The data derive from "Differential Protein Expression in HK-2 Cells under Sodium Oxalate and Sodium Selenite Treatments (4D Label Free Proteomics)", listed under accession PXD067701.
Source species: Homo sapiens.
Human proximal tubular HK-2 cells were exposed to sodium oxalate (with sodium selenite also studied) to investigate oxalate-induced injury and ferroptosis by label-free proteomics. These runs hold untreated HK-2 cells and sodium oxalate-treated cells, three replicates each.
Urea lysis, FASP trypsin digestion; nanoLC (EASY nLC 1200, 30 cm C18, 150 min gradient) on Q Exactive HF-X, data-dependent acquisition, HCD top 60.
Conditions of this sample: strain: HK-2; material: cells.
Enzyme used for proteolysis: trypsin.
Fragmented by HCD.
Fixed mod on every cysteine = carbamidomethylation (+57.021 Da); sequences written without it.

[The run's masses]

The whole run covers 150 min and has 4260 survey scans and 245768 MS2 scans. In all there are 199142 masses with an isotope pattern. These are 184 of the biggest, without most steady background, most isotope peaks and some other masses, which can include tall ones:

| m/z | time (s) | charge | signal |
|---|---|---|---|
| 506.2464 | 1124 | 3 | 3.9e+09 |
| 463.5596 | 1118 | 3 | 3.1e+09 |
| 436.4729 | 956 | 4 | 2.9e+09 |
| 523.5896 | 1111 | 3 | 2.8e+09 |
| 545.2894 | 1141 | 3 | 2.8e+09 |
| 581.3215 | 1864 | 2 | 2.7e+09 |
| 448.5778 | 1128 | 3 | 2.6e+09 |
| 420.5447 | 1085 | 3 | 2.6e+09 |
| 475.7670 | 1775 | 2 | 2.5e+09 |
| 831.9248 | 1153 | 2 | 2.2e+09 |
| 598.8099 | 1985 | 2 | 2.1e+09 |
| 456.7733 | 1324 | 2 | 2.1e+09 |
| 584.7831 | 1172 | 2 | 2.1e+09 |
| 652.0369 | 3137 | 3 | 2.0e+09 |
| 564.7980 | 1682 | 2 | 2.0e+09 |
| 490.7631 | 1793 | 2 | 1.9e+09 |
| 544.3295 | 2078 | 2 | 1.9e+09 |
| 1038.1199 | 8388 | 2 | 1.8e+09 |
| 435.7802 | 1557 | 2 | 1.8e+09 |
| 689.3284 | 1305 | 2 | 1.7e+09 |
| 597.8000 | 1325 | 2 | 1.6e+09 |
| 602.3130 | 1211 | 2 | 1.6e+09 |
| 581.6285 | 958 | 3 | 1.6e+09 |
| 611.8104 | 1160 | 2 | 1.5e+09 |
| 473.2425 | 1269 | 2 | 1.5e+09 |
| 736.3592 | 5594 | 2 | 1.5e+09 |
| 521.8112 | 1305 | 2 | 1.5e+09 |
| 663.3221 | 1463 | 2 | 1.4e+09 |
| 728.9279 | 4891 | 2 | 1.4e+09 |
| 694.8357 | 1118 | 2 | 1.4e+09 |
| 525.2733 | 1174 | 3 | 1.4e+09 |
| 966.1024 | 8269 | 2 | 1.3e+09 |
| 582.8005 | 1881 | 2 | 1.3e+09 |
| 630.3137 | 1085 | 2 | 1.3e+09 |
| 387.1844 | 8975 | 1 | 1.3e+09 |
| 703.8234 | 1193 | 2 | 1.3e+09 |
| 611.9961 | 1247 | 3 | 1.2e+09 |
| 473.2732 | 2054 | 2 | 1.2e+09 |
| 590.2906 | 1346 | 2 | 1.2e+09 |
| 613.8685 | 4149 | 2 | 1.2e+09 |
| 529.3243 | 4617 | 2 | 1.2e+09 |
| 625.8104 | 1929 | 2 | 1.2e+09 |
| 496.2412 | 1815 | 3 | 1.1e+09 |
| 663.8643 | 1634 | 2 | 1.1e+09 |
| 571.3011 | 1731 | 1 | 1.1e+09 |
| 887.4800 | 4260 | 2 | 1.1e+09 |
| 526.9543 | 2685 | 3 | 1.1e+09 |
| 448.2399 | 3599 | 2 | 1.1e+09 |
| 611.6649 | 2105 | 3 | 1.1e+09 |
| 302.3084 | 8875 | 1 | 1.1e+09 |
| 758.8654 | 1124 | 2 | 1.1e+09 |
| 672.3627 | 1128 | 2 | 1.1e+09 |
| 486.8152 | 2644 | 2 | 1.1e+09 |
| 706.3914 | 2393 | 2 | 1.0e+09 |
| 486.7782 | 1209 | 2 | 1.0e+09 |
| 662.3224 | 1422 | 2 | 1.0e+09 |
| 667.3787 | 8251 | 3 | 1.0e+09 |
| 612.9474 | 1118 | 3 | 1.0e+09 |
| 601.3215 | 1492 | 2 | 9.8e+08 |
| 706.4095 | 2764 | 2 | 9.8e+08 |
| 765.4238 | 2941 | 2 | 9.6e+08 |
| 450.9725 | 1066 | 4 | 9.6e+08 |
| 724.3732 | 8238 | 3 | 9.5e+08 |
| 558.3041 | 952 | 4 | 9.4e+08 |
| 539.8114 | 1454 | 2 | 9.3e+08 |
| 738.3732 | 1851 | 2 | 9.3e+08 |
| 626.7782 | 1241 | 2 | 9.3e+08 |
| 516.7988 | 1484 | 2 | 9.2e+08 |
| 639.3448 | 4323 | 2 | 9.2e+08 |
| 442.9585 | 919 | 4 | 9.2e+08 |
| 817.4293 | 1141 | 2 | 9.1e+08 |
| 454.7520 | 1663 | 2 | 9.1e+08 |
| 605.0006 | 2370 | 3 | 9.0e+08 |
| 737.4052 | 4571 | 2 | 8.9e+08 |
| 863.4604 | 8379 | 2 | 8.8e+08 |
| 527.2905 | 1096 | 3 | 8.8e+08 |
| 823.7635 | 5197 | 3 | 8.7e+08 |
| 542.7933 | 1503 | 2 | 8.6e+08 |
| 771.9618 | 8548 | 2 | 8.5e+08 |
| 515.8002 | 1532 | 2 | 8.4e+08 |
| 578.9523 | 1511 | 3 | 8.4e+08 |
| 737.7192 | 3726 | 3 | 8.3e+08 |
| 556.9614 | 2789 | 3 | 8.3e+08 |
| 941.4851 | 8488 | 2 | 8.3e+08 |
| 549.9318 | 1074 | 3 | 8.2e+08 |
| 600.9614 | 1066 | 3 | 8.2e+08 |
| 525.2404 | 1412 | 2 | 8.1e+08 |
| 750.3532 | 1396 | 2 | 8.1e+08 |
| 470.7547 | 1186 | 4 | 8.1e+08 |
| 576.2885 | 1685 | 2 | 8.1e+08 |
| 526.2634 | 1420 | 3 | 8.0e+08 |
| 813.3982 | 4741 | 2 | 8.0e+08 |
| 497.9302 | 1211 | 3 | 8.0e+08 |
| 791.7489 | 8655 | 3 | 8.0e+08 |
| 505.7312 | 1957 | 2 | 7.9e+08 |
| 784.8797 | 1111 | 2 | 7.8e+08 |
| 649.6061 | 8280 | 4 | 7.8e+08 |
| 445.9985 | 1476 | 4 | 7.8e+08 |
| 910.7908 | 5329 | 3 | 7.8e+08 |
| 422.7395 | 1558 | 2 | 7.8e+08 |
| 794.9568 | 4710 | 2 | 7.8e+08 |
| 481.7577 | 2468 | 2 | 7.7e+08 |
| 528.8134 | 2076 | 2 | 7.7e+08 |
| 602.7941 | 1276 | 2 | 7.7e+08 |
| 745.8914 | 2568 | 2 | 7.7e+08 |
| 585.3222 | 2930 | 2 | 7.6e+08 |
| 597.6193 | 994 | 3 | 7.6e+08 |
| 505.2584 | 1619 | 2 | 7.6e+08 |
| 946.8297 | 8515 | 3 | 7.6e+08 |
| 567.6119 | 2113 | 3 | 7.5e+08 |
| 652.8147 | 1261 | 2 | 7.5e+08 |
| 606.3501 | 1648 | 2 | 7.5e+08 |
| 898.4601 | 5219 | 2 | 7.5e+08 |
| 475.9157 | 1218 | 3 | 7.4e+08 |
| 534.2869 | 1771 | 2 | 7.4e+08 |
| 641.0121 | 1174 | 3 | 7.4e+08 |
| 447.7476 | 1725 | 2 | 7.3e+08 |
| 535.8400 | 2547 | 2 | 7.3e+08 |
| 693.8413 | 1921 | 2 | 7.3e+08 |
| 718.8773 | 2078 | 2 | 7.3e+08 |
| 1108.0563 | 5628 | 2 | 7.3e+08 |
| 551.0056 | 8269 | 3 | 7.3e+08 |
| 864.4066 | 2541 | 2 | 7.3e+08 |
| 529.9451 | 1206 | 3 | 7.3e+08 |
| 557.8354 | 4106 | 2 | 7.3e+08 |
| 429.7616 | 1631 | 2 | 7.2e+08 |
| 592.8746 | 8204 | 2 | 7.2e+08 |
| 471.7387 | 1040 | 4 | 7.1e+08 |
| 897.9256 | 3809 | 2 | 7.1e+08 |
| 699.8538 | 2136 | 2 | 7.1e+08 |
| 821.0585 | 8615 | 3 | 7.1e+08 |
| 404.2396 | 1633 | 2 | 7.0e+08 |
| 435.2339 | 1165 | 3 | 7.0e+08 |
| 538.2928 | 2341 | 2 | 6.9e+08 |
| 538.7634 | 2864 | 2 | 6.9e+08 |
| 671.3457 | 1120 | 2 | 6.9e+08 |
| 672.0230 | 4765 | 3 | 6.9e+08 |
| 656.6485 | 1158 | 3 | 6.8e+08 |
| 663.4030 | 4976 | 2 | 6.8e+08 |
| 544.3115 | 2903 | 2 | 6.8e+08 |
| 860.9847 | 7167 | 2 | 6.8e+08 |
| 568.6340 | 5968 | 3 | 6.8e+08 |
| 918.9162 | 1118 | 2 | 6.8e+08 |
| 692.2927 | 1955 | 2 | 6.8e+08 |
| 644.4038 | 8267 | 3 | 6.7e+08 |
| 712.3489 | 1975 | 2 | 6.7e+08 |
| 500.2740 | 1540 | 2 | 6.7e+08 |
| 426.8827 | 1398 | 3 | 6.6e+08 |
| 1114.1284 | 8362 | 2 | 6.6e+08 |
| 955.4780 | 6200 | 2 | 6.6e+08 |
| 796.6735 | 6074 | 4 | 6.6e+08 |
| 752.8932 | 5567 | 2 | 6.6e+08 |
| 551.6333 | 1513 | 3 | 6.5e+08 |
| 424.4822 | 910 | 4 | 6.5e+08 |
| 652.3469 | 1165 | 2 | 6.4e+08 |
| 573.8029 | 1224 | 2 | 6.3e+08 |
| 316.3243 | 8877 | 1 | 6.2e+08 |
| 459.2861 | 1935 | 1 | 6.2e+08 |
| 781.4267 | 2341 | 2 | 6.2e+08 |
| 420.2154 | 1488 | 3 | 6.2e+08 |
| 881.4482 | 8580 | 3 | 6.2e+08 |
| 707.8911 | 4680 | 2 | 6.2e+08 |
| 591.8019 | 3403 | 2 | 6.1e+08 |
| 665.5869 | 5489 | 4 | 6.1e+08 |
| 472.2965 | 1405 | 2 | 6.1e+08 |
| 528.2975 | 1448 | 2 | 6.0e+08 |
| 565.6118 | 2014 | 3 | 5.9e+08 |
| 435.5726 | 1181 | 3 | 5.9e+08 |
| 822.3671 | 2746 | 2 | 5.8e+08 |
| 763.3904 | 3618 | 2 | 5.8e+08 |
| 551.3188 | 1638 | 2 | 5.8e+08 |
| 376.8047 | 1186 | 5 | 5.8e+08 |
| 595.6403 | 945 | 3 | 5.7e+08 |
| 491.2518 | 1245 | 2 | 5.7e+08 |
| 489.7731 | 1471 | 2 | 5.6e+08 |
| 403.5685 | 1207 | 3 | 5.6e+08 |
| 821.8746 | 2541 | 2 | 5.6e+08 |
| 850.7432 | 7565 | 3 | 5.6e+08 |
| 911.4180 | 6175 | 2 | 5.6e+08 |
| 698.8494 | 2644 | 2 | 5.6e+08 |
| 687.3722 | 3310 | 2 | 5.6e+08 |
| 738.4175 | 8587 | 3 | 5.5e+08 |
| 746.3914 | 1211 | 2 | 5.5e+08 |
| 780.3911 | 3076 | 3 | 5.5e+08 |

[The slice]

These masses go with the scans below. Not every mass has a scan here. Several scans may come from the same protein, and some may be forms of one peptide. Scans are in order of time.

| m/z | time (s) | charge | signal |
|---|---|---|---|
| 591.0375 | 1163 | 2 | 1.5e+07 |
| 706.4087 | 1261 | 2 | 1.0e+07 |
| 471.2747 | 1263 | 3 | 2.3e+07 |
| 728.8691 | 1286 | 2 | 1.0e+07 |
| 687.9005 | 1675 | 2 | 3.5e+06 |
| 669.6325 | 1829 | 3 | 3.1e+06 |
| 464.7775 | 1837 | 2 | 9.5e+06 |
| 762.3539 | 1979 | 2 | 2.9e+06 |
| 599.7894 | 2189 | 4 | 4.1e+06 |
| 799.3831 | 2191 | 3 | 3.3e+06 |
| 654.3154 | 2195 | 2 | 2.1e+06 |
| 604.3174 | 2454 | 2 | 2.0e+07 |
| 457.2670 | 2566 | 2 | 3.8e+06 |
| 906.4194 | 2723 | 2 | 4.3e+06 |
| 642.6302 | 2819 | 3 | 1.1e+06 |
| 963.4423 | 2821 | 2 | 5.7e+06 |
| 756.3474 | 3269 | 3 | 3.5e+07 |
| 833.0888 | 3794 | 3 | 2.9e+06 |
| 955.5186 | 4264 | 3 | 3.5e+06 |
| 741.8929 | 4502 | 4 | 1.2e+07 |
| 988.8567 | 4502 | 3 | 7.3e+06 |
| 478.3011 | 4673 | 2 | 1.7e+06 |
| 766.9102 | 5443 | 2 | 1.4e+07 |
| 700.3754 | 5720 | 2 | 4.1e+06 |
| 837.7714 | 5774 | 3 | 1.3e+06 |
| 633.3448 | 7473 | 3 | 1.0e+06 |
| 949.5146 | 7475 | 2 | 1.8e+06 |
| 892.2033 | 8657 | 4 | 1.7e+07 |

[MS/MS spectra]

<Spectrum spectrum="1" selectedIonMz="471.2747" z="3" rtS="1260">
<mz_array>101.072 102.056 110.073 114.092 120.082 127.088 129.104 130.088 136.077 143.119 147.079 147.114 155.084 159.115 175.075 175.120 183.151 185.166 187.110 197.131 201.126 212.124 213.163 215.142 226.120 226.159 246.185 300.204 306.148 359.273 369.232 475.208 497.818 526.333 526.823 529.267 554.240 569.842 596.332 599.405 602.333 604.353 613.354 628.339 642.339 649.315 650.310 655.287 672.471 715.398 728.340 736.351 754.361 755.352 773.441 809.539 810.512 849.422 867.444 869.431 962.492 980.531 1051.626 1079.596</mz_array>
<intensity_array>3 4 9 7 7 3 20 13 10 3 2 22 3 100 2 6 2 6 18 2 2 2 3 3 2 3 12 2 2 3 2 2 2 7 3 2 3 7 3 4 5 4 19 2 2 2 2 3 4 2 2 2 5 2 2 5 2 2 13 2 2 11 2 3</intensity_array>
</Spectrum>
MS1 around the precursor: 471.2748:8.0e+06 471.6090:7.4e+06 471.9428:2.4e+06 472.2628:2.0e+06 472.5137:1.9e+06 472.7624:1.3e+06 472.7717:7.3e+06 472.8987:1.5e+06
What it could be: {"SVSSGGQHTVLLVK": "99%"}
Protein: Regulator of chromosome condensation (RCC1, P18754)
Fragment ions: y1 +K 147.114, y2 +V 246.185, y3 +L 359.273, y6 +TVL 672.471, y7 +H 809.539, y9^2+ +GQ 497.818, y10 +G 1051.626, y11^2+ +S 569.842, y12^2+ +S 613.354, b2 +SV 187.110, b6 475.208, y1-H2O 129.104, y1-NH3 130.088, y12-H2O^2+ 604.353, a2 159.115, internal SS-CO 147.079, internal SS 175.075, internal VL-CO 185.166, internal TV 201.126, internal VL 213.163, Q immonium 101.072, H immonium 110.073

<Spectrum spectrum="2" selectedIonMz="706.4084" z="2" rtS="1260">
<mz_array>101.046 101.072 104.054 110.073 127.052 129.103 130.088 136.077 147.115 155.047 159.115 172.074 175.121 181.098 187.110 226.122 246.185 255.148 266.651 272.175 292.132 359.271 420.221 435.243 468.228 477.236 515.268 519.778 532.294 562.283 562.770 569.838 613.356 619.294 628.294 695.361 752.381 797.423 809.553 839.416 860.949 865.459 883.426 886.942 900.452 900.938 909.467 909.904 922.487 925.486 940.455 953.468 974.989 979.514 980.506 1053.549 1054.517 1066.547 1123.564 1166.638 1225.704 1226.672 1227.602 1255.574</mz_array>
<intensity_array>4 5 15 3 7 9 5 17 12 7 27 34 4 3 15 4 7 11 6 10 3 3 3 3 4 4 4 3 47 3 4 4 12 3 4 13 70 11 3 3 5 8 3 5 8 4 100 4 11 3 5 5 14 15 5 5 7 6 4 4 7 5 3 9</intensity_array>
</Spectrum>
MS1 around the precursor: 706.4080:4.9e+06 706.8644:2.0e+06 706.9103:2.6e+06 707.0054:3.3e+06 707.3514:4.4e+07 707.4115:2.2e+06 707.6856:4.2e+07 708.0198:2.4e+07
Same neutral mass as scan 1, at another charge and at about the same time. Recurring here: that scan's b2, y1, y2, y3, y11^2+ and y12^2+.
What it could be: {"SVSSGGQHTVLLVK": "75%"}
Protein: Regulator of chromosome condensation (RCC1, P18754), if the peptide is right
Fragment ions: y1 +K 147.115, y2 +V 246.185, y3 +L 359.271, y11^2+ 569.838, y12 +S 1225.704, y12^2+ 613.356, b2 +SV 187.110, b10 940.455, b11 +L 1053.549, b12 +L 1166.638, y1-H2O 129.103, y1-NH3 130.088, a2 159.115, Q immonium 101.072, H immonium 110.073

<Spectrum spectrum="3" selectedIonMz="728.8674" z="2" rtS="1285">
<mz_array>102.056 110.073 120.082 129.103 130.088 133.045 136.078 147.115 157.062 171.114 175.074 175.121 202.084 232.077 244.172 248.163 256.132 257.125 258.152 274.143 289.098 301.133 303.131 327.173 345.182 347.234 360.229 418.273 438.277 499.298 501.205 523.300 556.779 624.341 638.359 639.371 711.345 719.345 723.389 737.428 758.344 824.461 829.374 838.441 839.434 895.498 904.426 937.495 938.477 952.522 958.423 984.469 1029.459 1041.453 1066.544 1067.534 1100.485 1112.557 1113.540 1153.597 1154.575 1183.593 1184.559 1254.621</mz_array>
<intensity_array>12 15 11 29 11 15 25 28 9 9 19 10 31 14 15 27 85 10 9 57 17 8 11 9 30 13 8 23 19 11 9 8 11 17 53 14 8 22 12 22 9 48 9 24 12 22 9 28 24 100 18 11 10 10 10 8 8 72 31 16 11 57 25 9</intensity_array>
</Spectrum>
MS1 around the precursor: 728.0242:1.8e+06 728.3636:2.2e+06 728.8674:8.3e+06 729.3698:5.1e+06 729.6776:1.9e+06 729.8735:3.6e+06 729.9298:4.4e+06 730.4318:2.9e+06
What it could be: {"SSVACGASVGYAVTK": "99%"}
Protein: Regulator of chromosome condensation (RCC1, P18754)
Fragment ions: y1 +K 147.115, y2 +T 248.163, y3 +V 347.234, y4 +A 418.273, y6 +GY 638.359, y7 +V 737.428, y8 +S 824.461, y9 +A 895.498, y10 +G 952.522, y11 +C 1112.557, y11^2+ 556.779, y12 +A 1183.593, b2 +SS 175.074, b3 +V 274.143, b4 +A 345.182, y1-H2O 129.103, y1-NH3 130.088, b2-H2O 157.062, b3-H2O 256.132, b4-H2O 327.173, internal VA 171.114, internal AC 232.077, internal ACG 289.098, C(cam) immonium 133.045, Y immonium 136.078

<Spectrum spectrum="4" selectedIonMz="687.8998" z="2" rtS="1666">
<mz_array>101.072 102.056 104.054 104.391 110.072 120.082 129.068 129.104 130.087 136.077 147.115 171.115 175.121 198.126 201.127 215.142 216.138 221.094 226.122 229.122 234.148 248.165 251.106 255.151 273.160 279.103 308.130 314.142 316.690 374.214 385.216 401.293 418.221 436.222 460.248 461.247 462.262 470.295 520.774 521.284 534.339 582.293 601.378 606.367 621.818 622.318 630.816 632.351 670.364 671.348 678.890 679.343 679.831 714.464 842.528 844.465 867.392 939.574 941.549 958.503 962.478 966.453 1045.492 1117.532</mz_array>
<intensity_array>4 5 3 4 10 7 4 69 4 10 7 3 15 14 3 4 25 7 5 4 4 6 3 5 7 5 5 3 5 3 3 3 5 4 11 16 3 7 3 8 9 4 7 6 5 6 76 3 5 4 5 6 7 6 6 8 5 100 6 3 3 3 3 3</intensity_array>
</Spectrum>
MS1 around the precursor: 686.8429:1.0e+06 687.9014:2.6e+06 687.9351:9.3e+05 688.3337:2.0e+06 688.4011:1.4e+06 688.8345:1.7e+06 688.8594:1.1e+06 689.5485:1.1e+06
What it could be: {"YGSKPQIAEIIR": "99%"}
Protein: Pumilio homolog 3 (PUM3, Q15397)
Fragment ions: y1 +R 175.121, y3 +II 401.293, y5 +AE 601.378, y6 +I 714.464, y7 +Q 842.528, y8 +P 939.574, y8^2+ 470.295, y9^2+ +K 534.339, y11^2+ +GS 606.367, b2 +YG 221.094, b3 +S 308.130, b4 +K 436.222, b4-H2O 418.221, p-H2O^2+ 678.890, internal GSK-H2O 255.151, internal GSK 273.160, Q immonium 101.072, E immonium 102.056, Y immonium 136.077

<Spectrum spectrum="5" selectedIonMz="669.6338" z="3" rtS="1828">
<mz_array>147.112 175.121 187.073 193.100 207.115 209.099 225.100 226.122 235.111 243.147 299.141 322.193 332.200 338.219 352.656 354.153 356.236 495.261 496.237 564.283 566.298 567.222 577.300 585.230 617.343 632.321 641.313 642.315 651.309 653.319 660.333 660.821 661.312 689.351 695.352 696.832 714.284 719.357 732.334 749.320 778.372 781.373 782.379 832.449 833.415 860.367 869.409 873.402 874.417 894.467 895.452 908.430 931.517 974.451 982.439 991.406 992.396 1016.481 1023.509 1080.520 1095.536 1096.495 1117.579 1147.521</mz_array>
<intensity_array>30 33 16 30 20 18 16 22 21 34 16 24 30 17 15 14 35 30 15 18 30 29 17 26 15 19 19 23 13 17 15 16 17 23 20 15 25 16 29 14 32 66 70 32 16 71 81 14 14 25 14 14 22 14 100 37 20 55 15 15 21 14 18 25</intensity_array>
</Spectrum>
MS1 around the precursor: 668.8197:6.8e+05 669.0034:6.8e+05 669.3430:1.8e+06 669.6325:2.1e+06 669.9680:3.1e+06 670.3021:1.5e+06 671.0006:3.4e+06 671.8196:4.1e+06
What it could be: {"SHEGSSFQMFSSEAYGQK": "99%"}
Protein: Melanotransferrin (MELTF, P08582)
Fragment ions: y1 +K 147.112, y3 +GQ 332.200, y4 +Y 495.261, y5 +A 566.298, y6 +E 695.352, y7 +S 782.379, y8 +S 869.409, y9 +F 1016.481, y10 +M 1147.521, b2 +SH 225.100, b6 585.230, b8 +FQ 860.367, b9 +M 991.406, b6-H2O 567.222, b7-H2O 714.284

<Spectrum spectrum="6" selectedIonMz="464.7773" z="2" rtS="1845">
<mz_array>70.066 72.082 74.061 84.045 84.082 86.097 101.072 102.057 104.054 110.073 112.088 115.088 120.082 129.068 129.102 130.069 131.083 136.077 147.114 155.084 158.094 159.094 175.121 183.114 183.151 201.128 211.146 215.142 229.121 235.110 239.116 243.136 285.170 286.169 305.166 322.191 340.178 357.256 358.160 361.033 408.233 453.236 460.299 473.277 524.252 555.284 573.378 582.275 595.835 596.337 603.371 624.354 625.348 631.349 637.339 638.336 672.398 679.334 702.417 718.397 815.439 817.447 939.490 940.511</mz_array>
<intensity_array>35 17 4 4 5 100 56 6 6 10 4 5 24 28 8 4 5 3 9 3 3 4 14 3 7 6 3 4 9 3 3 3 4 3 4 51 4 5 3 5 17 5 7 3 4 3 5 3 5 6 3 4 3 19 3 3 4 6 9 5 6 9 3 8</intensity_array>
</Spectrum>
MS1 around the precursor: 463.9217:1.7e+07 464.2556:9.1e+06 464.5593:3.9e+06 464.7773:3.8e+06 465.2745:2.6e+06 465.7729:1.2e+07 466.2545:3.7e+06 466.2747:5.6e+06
What it could be: {"LPDTILEK": "30%"}
Protein: U3 small nucleolar RNA-associated protein NOL7 (NOL7, Q9UMY1), if the peptide is right
Fragment ions: y1 +K 147.114, y5 603.371, y6 +D 718.397, y7 +P 815.439, y7^2+ 408.233, b2 +LP 211.146, y1-H2O 129.102, a2 183.151, P immonium 70.066, T immonium 74.061, E-H2O immonium 84.045, K-NH3 immonium 84.082, L/I immonium 86.097

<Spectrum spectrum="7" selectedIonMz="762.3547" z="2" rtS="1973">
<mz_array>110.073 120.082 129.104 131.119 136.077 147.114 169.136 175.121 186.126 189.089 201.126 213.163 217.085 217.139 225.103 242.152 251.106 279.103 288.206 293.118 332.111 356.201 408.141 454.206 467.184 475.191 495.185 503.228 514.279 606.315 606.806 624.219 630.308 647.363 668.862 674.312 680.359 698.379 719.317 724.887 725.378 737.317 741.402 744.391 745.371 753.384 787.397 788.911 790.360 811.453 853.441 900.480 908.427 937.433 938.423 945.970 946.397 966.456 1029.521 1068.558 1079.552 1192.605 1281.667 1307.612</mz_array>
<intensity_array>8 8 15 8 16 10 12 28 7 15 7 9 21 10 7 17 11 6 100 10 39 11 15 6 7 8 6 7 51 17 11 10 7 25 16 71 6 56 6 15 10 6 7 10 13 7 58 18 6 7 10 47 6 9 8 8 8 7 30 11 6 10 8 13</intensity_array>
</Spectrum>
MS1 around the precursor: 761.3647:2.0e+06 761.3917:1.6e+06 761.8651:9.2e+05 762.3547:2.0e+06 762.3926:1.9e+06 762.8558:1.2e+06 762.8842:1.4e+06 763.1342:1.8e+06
What it could be: {"SEDYELLCPNGAR": "99%"}
Protein: Melanotransferrin (MELTF, P08582)
Fragment ions: y1 +R 175.121, y5 514.279, y6 +C 674.312, y7 +L 787.397, y8 +L 900.480, y9 +E 1029.521, y10 +Y 1192.605, y11 +D 1307.612, b2 +SE 217.085, b3 +D 332.111, b4 +Y 495.185, b5 +E 624.219, b6 +L 737.317, a2 189.089, a4 467.184, internal EDY 408.141, Y immonium 136.077

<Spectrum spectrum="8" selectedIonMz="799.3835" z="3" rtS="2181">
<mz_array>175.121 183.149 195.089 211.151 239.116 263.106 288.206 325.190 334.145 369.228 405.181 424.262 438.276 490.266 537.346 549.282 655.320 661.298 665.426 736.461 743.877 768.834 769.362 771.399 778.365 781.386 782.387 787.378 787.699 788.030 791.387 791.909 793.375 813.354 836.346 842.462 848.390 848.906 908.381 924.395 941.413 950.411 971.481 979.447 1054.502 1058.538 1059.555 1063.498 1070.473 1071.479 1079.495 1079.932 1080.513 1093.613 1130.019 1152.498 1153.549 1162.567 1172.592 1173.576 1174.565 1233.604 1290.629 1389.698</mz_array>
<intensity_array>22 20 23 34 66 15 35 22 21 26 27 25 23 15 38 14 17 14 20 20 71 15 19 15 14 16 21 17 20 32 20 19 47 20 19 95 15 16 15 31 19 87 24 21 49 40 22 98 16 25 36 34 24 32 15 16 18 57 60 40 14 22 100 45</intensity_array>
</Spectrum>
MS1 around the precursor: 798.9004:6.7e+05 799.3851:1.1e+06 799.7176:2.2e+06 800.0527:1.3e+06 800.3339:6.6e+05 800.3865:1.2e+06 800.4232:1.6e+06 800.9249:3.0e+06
What it could be: {"HTTVFDNTNGHNSEPWAAELR": "99%"}
Protein: Melanotransferrin (MELTF, P08582)
Fragment ions: y1 +R 175.121, y2 +L 288.206, y7 842.462, y8 +E 971.481, y9 +S 1058.538, y10 +N 1172.592, y11^2+ +H 655.320, y14^2+ +TNG 791.387, y15^2+ +N 848.390, y17^2+ +FD 979.447, y19^2+ +TV 1079.495, y20^2+ +T 1130.019, b2 +HT 239.116, y14-H2O^2+ 782.387, b10-NH3 1070.473, b12-NH3^2+ 661.298, b14-H2O^2+ 768.834, p-H2O^3+ 793.375

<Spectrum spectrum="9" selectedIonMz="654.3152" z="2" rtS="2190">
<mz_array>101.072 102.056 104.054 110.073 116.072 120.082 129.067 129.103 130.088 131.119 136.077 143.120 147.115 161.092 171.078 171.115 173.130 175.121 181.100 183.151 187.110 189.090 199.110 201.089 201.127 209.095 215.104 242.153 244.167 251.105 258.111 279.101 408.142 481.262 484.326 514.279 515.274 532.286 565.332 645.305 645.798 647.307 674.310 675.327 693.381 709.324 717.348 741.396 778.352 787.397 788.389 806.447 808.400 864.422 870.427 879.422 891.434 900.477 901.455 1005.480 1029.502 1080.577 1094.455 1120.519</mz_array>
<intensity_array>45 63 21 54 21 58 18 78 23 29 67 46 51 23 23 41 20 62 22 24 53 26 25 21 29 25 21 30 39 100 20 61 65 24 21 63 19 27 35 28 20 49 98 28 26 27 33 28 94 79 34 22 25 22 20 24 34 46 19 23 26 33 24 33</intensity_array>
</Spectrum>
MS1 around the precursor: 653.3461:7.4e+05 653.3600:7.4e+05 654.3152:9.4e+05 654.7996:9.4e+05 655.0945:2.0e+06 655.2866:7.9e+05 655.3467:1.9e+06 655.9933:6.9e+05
Relative to scan 7, the neutral mass is about 216.08 Da lighter. Recurring here: scan 7's y1, y5, y6, y7 and y8. Moved by the same mass: that scan's b4 to 279.101 (b2 here), b5 to 408.142 (b3 here).
What it could be: {"DYELLCPNGAR": "99%"}
Protein: Melanotransferrin (MELTF, P08582)
Fragment ions: y1 +R 175.121, y5 514.279, y6 +C 674.310, y7 +L 787.397, y8 +L 900.477, b2 +DY 279.101, b3 +E 408.142, a2 251.105, p-H2O^2+ 645.305, p-NH3^2+ 645.798, E immonium 102.056, Y immonium 136.077

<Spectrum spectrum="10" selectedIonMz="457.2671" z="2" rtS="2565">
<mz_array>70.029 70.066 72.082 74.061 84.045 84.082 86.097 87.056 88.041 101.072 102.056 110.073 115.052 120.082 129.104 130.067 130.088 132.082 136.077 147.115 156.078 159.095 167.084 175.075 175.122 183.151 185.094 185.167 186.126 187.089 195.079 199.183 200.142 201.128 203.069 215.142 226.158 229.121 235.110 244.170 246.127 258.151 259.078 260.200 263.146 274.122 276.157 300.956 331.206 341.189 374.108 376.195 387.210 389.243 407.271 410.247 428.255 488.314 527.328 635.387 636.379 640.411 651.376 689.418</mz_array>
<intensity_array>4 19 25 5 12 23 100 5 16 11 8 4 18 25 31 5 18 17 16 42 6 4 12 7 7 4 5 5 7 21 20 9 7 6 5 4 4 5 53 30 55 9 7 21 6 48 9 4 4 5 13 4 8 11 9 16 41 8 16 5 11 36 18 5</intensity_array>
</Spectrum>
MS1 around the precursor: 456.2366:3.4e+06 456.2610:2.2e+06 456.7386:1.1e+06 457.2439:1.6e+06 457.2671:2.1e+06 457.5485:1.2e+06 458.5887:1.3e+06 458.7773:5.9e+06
What it could be: {"SWLVPSPK": "98%"}
Protein: Inactive hydroxysteroid dehydrogenase-like protein 1 (HSDL1, Q3SXM5)
Fragment ions: y1 +K 147.115, y2 +P 244.170, y3 +S 331.206, y4 +P 428.255, y5 +V 527.328, y6 +L 640.411, b2 +SW 274.122, b3 +L 387.210, y1-H2O 129.104, y1-NH3 130.088, y2-H2O 226.158, y4-H2O 410.247, a2 246.127, internal PS-H2O 167.084, internal PS 185.094, P immonium 70.066, V immonium 72.082, K-NH3 immonium 84.082, L/I immonium 86.097, W immonium 159.095

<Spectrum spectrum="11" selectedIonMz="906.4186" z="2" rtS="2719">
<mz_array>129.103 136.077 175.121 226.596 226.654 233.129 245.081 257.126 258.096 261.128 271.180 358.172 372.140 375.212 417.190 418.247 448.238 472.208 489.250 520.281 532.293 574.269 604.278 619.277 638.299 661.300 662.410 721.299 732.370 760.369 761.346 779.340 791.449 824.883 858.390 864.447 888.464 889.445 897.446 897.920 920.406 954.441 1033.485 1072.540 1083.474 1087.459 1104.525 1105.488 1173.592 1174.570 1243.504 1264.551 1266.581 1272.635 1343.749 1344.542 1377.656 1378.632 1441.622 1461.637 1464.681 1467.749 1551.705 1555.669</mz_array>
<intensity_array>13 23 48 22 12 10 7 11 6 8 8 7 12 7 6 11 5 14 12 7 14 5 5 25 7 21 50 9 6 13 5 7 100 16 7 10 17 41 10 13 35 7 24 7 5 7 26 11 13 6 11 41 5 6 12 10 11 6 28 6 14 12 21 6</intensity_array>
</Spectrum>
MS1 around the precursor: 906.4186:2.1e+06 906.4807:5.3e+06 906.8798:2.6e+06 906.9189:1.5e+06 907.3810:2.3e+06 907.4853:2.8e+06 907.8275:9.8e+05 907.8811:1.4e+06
What it could be: {"YPSSLCALCVGDEQGR": "99%"}
Protein: Melanotransferrin (MELTF, P08582)
Fragment ions: y1 +R 175.121, y4 +EQG 489.250, y5 +D 604.278, y6 +G 661.300, y7 +V 760.369, y8 +C 920.406, y9 +L 1033.485, y10 +A 1104.525, y11 +C 1264.551, y12 +L 1377.656, y13 +S 1464.681, y14 +S 1551.705, y15^2+ +P 824.883, b2 +YP 261.128, b7 779.340, b4-H2O 417.190, b7-H2O 761.346, a2 233.129, p-NH3^2+ 897.920, Y immonium 136.077

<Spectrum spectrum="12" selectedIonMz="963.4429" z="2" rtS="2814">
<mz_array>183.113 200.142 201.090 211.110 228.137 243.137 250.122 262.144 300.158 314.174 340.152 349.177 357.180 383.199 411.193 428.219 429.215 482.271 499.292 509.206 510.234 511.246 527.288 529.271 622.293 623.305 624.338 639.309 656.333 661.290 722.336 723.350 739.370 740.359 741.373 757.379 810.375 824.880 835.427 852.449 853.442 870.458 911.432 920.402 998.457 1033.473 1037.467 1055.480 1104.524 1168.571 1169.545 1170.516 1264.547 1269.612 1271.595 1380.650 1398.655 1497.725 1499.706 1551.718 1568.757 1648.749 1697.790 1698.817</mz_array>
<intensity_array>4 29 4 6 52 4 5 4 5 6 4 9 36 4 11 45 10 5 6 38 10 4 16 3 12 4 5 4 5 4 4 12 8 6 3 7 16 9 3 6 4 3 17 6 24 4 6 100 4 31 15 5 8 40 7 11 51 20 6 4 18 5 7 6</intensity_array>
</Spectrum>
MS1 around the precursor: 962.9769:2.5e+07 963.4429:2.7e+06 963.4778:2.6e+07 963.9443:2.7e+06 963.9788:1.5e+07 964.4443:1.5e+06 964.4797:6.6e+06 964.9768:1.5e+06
Against scan 11, the neutral mass is about 114.05 Da heavier. The peaks in common include scan 11's y6, y8, y9, y10, y11, y14 and y15^2+.
What it could be: {"NYPSSLCALCVGDEQGR": "90%"}
Protein: Melanotransferrin (MELTF, P08582)
Fragment ions: y6 661.290, y8 +CV 920.402, y9 +L 1033.473, y10 +A 1104.524, y11 +C 1264.547, y14 +SSL 1551.718, y15 +P 1648.749, y15^2+ 824.880, a2 250.122
Another precursor seems to contribute: NLEAVETLGSTSTICSDK (2+), giving b2 228.137, y3 349.177, b3 357.180, b4 428.219, y4 509.206, b5 527.288, y5 622.293, b6 656.333, b7 757.379, y7 810.375, b8 870.458, y9 998.457, y10 1055.480, y12 1269.612, y13 1398.655, y14 1497.725, y15 1568.757, y16 1697.790

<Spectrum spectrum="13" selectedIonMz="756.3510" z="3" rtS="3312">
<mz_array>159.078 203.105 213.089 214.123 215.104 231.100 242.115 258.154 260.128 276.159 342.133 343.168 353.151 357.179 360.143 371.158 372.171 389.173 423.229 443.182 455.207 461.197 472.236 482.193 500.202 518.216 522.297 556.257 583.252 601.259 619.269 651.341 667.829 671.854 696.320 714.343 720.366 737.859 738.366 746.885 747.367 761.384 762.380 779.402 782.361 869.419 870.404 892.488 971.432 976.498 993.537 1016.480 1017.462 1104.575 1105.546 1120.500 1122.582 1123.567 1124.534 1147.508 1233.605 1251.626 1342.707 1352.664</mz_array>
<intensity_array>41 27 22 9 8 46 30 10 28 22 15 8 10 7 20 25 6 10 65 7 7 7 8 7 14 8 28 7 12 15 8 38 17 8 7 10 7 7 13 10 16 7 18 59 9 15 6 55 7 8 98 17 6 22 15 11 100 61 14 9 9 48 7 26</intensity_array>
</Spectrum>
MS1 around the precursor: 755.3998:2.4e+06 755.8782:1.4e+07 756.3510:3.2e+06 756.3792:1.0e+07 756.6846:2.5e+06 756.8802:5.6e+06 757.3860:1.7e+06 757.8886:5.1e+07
Relative to scan 5, the neutral mass is about 260.15 Da heavier. Recurring here: that scan's y7, y9 and y10. Moved by the same mass: that scan's b8 to 1120.500 (b10 here).
What it could be: {"LFSHEGSSFQMFSSEAYGQK": "60%"}
Protein: Melanotransferrin (MELTF, P08582), if the peptide is right
Fragment ions: y7 782.361, y9 +FS 1016.480, y10 +M 1147.508, b10 1120.500

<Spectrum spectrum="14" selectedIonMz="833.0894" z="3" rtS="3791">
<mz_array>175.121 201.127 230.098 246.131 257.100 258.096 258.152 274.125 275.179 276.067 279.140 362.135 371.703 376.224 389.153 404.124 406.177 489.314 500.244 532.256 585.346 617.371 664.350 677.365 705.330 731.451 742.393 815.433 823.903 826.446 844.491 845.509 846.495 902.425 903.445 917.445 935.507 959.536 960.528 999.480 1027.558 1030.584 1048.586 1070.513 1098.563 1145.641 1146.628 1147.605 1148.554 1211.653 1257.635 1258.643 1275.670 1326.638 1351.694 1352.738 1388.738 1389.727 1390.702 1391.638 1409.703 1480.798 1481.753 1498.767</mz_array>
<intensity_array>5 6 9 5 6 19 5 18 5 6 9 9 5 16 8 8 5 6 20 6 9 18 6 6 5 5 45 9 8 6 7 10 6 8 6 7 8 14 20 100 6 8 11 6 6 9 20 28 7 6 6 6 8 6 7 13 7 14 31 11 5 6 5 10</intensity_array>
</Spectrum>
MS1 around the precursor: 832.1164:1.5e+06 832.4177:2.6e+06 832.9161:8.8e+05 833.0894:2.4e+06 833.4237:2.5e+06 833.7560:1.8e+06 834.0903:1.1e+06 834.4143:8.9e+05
What it could be: {"VEANLHGLTLYDTAPCPINNER": "90%"}
Protein: DNA damage-regulated autophagy modulator protein 2 (DRAM2, Q6UX65)
Fragment ions: y1 +R 175.121, y4 +NNE 532.256, y6 +PI 742.393, y6^2+ 371.703, y7 +C 902.425, y8 +P 999.480, y8^2+ 500.244, y9 +A 1070.513, y16^2+ 917.445, b6 664.350, b9 +GLT 935.507, b10 +L 1048.586, b11 +Y 1211.653, b14 +DTA 1498.767, b10-H2O 1030.584, b13-H2O 1409.703, b14-NH3 1481.753, a2 201.127

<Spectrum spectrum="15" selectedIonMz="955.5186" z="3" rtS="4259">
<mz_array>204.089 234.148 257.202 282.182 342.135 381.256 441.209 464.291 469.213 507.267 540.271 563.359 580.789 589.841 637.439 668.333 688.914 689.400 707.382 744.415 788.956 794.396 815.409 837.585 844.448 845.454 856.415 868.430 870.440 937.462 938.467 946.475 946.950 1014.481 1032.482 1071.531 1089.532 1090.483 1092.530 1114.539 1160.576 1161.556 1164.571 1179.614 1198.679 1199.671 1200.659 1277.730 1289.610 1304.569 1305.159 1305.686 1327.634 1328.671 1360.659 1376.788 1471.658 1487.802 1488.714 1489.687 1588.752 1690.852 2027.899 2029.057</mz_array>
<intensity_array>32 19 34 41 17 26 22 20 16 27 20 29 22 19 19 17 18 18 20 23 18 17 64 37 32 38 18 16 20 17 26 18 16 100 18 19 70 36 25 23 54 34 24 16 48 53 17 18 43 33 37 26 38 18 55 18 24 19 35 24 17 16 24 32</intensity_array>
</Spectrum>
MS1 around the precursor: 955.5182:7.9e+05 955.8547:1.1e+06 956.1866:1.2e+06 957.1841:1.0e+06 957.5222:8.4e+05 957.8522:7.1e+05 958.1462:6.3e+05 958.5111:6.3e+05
What it could be: {"KKPALVSIPEDVVQAEAGGMHTVCLSK": "99%"}
Protein: Regulator of chromosome condensation (RCC1, P18754)
Fragment ions: y2 +SK 234.148, y4 +CL 507.267, y6 +TV 707.382, y7 +H 844.448, y9 +GM 1032.482, y10 +G 1089.532, y11 +A 1160.576, y11^2+ 580.789, y12 +E 1289.610, y13 +A 1360.659, y14 +Q 1488.714, y15^2+ +V 794.396, y19^2+ 1014.481, y21^2+ +SI 1114.539, b2 +KK 257.202, b6 637.439, b11^2+ 589.841, b12 +V 1277.730, b13 +V 1376.788, b13^2+ 688.914, b23^2+ 1179.614, y10-H2O 1071.531, y14-NH3 1471.658, b14-NH3^2+ 744.415, internal PAL 282.182, internal PED 342.135, internal PALV 381.256, internal PEDVV 540.271, internal PEDVVQ 668.333

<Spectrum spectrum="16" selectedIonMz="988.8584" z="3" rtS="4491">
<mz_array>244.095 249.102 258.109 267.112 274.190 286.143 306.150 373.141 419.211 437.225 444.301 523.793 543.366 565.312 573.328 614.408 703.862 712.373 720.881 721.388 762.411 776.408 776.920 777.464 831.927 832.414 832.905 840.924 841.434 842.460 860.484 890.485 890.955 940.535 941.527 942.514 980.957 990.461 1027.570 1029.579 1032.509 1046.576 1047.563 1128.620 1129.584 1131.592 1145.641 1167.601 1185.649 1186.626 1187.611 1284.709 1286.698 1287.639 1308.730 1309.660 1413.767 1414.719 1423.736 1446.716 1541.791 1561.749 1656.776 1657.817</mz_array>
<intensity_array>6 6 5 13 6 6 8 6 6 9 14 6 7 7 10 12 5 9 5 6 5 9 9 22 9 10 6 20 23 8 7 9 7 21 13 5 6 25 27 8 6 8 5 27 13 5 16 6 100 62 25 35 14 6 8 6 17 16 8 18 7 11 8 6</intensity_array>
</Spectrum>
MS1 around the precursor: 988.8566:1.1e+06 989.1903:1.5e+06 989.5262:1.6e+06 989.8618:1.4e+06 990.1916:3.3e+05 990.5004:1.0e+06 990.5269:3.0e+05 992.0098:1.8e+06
What it could be: {"EHGLKPVVGEVYDQEVGTSYYAVAVVR": "99%"}
Protein: Melanotransferrin (MELTF, P08582)
Fragment ions: y2 +VR 274.190, y4 +AV 444.301, y5 +V 543.366, y6 +A 614.408, y7 +Y 777.464, y8 +Y 940.535, y9 +S 1027.570, y10 +T 1128.620, y11 +G 1185.649, y12 +V 1284.709, y13 +E 1413.767, y14 +Q 1541.791, b2 +EH 267.112, b4 +GL 437.225, b5 +K 565.312, b10 1046.576, b10^2+ 523.793, b11 +V 1145.641, b11^2+ 573.328, b13 +YD 1423.736, b13^2+ 712.373, b14^2+ +Q 776.408, b15^2+ +E 840.924, y14-H2O^2+ 762.411, b2-H2O 249.102, b4-H2O 419.211, b13-NH3^2+ 703.862, b15-H2O^2+ 831.927, b15-NH3^2+ 832.414, b24-H2O^2+ 1287.639, internal DQ 244.095, internal QE 258.109, internal VGE 286.143, internal DQE 373.141

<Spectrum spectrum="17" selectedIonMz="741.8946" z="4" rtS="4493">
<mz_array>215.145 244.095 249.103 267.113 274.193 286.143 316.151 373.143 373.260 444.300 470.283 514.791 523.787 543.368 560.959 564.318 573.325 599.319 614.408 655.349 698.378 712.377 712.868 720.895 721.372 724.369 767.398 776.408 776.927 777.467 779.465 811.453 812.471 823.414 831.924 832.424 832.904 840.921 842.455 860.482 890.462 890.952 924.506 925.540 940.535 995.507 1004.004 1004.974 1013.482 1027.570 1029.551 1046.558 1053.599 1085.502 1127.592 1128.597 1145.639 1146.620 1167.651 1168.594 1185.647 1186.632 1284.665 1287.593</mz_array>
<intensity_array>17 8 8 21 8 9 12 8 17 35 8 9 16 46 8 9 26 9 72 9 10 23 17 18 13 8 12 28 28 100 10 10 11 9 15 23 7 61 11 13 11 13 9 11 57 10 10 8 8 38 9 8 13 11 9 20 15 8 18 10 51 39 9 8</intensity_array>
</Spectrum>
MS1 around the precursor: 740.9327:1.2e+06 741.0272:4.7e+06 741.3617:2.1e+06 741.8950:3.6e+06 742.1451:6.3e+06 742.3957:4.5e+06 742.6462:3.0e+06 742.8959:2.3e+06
Same neutral mass as scan 16, at another charge and at about the same time. Recurring here: that scan's y4, y5, y6, y7, y8, y9, y10 and y11.
What it could be: {"EHGLKPVVGEVYDQEVGTSYYAVAVVR": "99%"}
Protein: Melanotransferrin (MELTF, P08582)
Fragment ions: y2 +VR 274.193, y3 +V 373.260, y4 +A 444.300, y5 +V 543.368, y6 +A 614.408, y7 +Y 777.467, y8 +Y 940.535, y9 +S 1027.570, y10 +T 1128.597, y11 +G 1185.647, b2 +EH 267.113, b10 1046.558, b10^2+ 523.787, b11 +V 1145.639, b11^2+ 573.325, b13^2+ +YD 712.377, b14^2+ +Q 776.408, b15^2+ +E 840.921, b15^3+ 560.959, b16^2+ +V 890.462, y11-H2O 1167.651, y11-NH3 1168.594, y13-H2O^2+ 698.378, b2-H2O 249.103, b10-NH3 1029.551, b10-H2O^2+ 514.791, b11-H2O^2+ 564.318, b14-H2O^2+ 767.398, b15-H2O^2+ 831.924, b15-NH3^2+ 832.424, b19-H2O^2+ 1004.004, internal DQ 244.095, internal VGE 286.143

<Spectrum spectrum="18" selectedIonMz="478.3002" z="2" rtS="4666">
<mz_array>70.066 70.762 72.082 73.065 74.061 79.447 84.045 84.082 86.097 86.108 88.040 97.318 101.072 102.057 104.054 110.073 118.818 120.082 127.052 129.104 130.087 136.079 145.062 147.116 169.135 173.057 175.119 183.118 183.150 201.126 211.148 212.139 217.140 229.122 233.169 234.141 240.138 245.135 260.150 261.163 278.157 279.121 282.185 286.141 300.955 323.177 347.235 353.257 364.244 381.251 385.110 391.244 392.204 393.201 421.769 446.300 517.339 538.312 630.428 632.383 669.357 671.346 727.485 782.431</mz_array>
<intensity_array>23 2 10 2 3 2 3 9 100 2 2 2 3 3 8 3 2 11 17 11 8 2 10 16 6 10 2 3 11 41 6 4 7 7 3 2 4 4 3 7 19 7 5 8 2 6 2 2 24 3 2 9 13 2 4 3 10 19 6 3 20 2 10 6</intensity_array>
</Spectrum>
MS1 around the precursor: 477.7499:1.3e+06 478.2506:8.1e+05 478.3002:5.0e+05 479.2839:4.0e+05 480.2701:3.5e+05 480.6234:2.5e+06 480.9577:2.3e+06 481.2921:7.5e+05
What it could be: {"DLPLAVLSK": "99%"}
Protein: dCTP pyrophosphatase 1 (DCTPP1, Q9H773)
Fragment ions: y1 +K 147.116, y2 +S 234.141, y3 +L 347.235, y4 +V 446.300, y5 +A 517.339, y6 +L 630.428, y7 +P 727.485, y7^2+ 364.244, b2 +DL 229.122, y1-H2O 129.104, y1-NH3 130.087, a1 88.040, a2 201.126, internal LP-CO 183.150, internal LP 211.148, internal PLA 282.185, P immonium 70.066, V immonium 72.082, K-NH3 immonium 84.082, L/I immonium 86.097

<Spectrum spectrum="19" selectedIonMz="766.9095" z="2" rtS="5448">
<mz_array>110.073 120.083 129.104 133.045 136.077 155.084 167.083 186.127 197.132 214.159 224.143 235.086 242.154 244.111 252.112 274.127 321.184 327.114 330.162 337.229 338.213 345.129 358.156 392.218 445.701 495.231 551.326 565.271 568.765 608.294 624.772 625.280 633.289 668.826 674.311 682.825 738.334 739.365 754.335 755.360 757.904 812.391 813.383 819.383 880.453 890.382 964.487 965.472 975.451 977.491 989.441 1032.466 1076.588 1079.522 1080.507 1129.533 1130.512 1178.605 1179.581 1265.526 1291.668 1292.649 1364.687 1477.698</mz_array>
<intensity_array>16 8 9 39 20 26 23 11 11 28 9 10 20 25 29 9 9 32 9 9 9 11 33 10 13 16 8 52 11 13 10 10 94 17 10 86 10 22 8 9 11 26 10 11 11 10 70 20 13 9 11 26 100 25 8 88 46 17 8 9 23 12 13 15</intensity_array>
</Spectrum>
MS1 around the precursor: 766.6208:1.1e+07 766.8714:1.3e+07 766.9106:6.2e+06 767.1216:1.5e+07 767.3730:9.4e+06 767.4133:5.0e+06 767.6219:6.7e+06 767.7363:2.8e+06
What it could be: unknown

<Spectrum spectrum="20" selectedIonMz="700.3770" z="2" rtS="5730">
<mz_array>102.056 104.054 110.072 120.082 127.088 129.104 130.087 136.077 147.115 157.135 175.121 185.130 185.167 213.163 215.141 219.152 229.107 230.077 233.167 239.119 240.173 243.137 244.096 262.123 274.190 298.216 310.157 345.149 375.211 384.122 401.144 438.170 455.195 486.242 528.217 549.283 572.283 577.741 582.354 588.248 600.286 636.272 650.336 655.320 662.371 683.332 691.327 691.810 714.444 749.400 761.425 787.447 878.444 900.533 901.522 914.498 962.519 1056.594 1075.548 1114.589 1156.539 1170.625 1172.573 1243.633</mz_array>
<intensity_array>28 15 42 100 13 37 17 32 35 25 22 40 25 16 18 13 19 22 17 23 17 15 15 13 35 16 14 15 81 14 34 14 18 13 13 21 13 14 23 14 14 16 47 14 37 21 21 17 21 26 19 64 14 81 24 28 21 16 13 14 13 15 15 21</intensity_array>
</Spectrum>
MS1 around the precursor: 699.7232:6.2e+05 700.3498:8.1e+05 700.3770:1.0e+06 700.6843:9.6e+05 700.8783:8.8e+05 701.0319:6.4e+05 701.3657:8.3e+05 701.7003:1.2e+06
What it could be: {"DNNGVIGLLEPMK": "99%"}
Protein: Regulator of chromosome condensation (RCC1, P18754)
Fragment ions: y1 +K 147.115, y3 +PM 375.211, y7 787.447, y8 +I 900.533, b2 +DN 230.077, b4 +NG 401.144, y1-H2O 129.104, y1-NH3 130.087, y4-H2O 486.242, b4-NH3 384.122, E immonium 102.056, M immonium 104.054

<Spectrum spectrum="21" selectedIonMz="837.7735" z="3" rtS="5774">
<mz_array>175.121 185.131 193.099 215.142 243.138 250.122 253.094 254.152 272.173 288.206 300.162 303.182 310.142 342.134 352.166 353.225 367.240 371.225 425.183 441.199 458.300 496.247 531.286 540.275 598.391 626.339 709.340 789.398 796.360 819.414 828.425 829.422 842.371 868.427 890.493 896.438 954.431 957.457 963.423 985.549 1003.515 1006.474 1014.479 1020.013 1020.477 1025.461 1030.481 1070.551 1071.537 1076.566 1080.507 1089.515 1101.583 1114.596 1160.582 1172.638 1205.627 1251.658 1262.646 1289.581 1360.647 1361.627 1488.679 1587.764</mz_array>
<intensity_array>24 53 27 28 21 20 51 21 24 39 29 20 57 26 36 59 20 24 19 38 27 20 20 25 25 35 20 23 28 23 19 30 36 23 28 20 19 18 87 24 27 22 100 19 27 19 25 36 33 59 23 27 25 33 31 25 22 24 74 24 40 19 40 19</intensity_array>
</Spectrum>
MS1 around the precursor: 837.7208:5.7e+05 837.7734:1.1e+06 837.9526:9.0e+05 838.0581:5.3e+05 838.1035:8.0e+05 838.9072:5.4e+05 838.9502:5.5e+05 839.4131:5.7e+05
Compared with scan 15, this peptide measures about 353.24 Da lighter. Recurring here: scan 15's y10, y13 and y19^2+.
What it could be: {"ALVSIPEDVVQAEAGGMHTVCLSK": "90%"}
Protein: Regulator of chromosome condensation (RCC1, P18754)
Fragment ions: y10 1089.515, y12 +EA 1289.581, y13 +A 1360.647, y14 +Q 1488.679, y15 +V 1587.764, y19^2+ 1014.479, b2 +AL 185.131, b4 +VS 371.225, y8-H2O 957.457, b12-NH3 1205.627

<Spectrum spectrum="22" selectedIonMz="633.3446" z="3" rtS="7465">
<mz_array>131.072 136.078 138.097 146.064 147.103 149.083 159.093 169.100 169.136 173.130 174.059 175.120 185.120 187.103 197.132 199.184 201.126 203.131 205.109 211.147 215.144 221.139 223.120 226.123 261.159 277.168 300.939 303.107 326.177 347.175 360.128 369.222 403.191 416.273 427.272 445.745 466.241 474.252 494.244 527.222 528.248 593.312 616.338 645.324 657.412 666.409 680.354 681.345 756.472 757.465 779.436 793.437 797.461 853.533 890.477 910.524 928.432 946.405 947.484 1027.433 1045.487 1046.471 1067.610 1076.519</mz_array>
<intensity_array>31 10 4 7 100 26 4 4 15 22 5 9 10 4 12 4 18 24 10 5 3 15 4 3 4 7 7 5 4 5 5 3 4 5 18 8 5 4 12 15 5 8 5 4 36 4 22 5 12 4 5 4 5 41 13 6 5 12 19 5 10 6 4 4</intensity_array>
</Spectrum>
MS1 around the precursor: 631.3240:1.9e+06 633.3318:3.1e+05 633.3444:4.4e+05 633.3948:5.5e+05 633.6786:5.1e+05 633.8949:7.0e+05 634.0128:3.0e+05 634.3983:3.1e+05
What it could be: {"AGFGSPAGWDVPVGALIQR": "90%"}
Protein: Melanotransferrin (MELTF, P08582)
Fragment ions: y1 +R 175.120, y6 657.412, y7 +V 756.472, y8 +P 853.533, y8^2+ 427.272, y10 +DV 1067.610, b10 946.405, b11 +V 1045.487, W immonium 159.093

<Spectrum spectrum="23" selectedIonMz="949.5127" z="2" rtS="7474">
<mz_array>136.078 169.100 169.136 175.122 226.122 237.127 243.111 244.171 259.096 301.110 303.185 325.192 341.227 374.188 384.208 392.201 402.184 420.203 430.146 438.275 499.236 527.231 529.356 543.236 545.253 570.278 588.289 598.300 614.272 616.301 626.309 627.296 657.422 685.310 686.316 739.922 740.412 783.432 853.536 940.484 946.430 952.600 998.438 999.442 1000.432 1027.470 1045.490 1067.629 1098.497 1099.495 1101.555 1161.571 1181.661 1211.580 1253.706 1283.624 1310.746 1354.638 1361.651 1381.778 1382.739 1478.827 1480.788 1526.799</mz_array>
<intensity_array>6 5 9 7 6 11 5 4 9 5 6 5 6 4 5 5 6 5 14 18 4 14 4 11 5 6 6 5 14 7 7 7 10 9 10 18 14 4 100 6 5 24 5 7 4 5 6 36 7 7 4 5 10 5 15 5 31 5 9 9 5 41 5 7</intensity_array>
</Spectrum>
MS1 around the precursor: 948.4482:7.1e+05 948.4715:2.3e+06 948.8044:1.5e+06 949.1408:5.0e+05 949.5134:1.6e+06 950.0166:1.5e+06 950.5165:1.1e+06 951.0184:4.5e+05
Same neutral mass as scan 22, at another charge and at about the same time. Recurring here: that scan's b11, y1, y6, y8 and y10.
What it could be: {"AGFGSPAGWDVPVGALIQR": "99%"}
Protein: Melanotransferrin (MELTF, P08582)
Fragment ions: y1 +R 175.122, y2 +Q 303.185, y4 +LI 529.356, y6 +GA 657.422, y8 +PV 853.536, y9 +V 952.600, y10 +D 1067.629, y11 +W 1253.706, y12 +G 1310.746, y13 +A 1381.778, y14 +P 1478.827, y14^2+ 739.922, y15^2+ +S 783.432, b7 588.289, b10 +GWD 946.430, b11 +V 1045.490, b5-H2O 402.184, b6-H2O 499.236, b7-H2O 570.278, b8-H2O 627.296, b11-H2O 1027.470, p-H2O^2+ 940.484, internal PA 169.100, internal PAG 226.122, internal PVGA 325.192, internal PVGAL 438.275, internal PAGWD 527.231

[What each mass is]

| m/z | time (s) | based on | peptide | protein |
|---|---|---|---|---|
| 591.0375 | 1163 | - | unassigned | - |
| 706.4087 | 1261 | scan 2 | SVSSGGQHTVLLVK (uncertain) | RCC1, if the peptide is right |
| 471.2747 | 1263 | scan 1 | SVSSGGQHTVLLVK | RCC1 |
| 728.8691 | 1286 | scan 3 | SSVACGASVGYAVTK | RCC1 |
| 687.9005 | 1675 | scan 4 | YGSKPQIAEIIR | PUM3 |
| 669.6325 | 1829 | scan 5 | SHEGSSFQMFSSEAYGQK | MELTF |
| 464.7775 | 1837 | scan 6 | LPDTILEK (only a guess) | NOL7, if the peptide is right |
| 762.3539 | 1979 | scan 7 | SEDYELLCPNGAR | MELTF |
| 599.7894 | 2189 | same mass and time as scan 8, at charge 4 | HTTVFDNTNGHNSEPWAAELR | MELTF |
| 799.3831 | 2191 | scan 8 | HTTVFDNTNGHNSEPWAAELR | MELTF |
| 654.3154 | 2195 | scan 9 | DYELLCPNGAR | MELTF |
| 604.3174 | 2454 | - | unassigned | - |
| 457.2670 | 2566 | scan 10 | SWLVPSPK | HSDL1 |
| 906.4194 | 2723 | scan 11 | YPSSLCALCVGDEQGR | MELTF |
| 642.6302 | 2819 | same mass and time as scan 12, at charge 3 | NYPSSLCALCVGDEQGR | MELTF |
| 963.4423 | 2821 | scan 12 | NYPSSLCALCVGDEQGR | MELTF |
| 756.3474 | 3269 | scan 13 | LFSHEGSSFQMFSSEAYGQK (uncertain) | MELTF, if the peptide is right |
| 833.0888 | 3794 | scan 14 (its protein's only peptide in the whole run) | VEANLHGLTLYDTAPCPINNER | DRAM2 (rests on one peptide) |
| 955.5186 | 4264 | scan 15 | KKPALVSIPEDVVQAEAGGMHTVCLSK | RCC1 |
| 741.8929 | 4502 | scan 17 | EHGLKPVVGEVYDQEVGTSYYAVAVVR | MELTF |
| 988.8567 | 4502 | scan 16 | EHGLKPVVGEVYDQEVGTSYYAVAVVR | MELTF |
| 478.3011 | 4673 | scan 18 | DLPLAVLSK | DCTPP1 |
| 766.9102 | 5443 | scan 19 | unassigned | - |
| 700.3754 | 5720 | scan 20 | DNNGVIGLLEPMK | RCC1 |
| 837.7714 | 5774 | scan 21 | ALVSIPEDVVQAEAGGMHTVCLSK | RCC1 |
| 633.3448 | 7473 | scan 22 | AGFGSPAGWDVPVGALIQR | MELTF |
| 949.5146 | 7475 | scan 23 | AGFGSPAGWDVPVGALIQR | MELTF |
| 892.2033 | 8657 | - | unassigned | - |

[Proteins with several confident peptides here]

- Scans 1, 3, 15, 20 and 21: 5 peptides of Regulator of chromosome condensation (RCC1, P18754). These scans cover residues 58-84, 148-160, 348-362 and 403-416 of its 421 residues. Scan 2 may belong here too.
- Scans 5, 7, 8, 9, 11, 12, 16, 17, 22 and 23: 8 peptides of Melanotransferrin (MELTF, P08582). These scans cover residues 88-114, 304-321, 478-496, 526-542 and 575-608 of its 738 residues. Scan 13 may belong here too.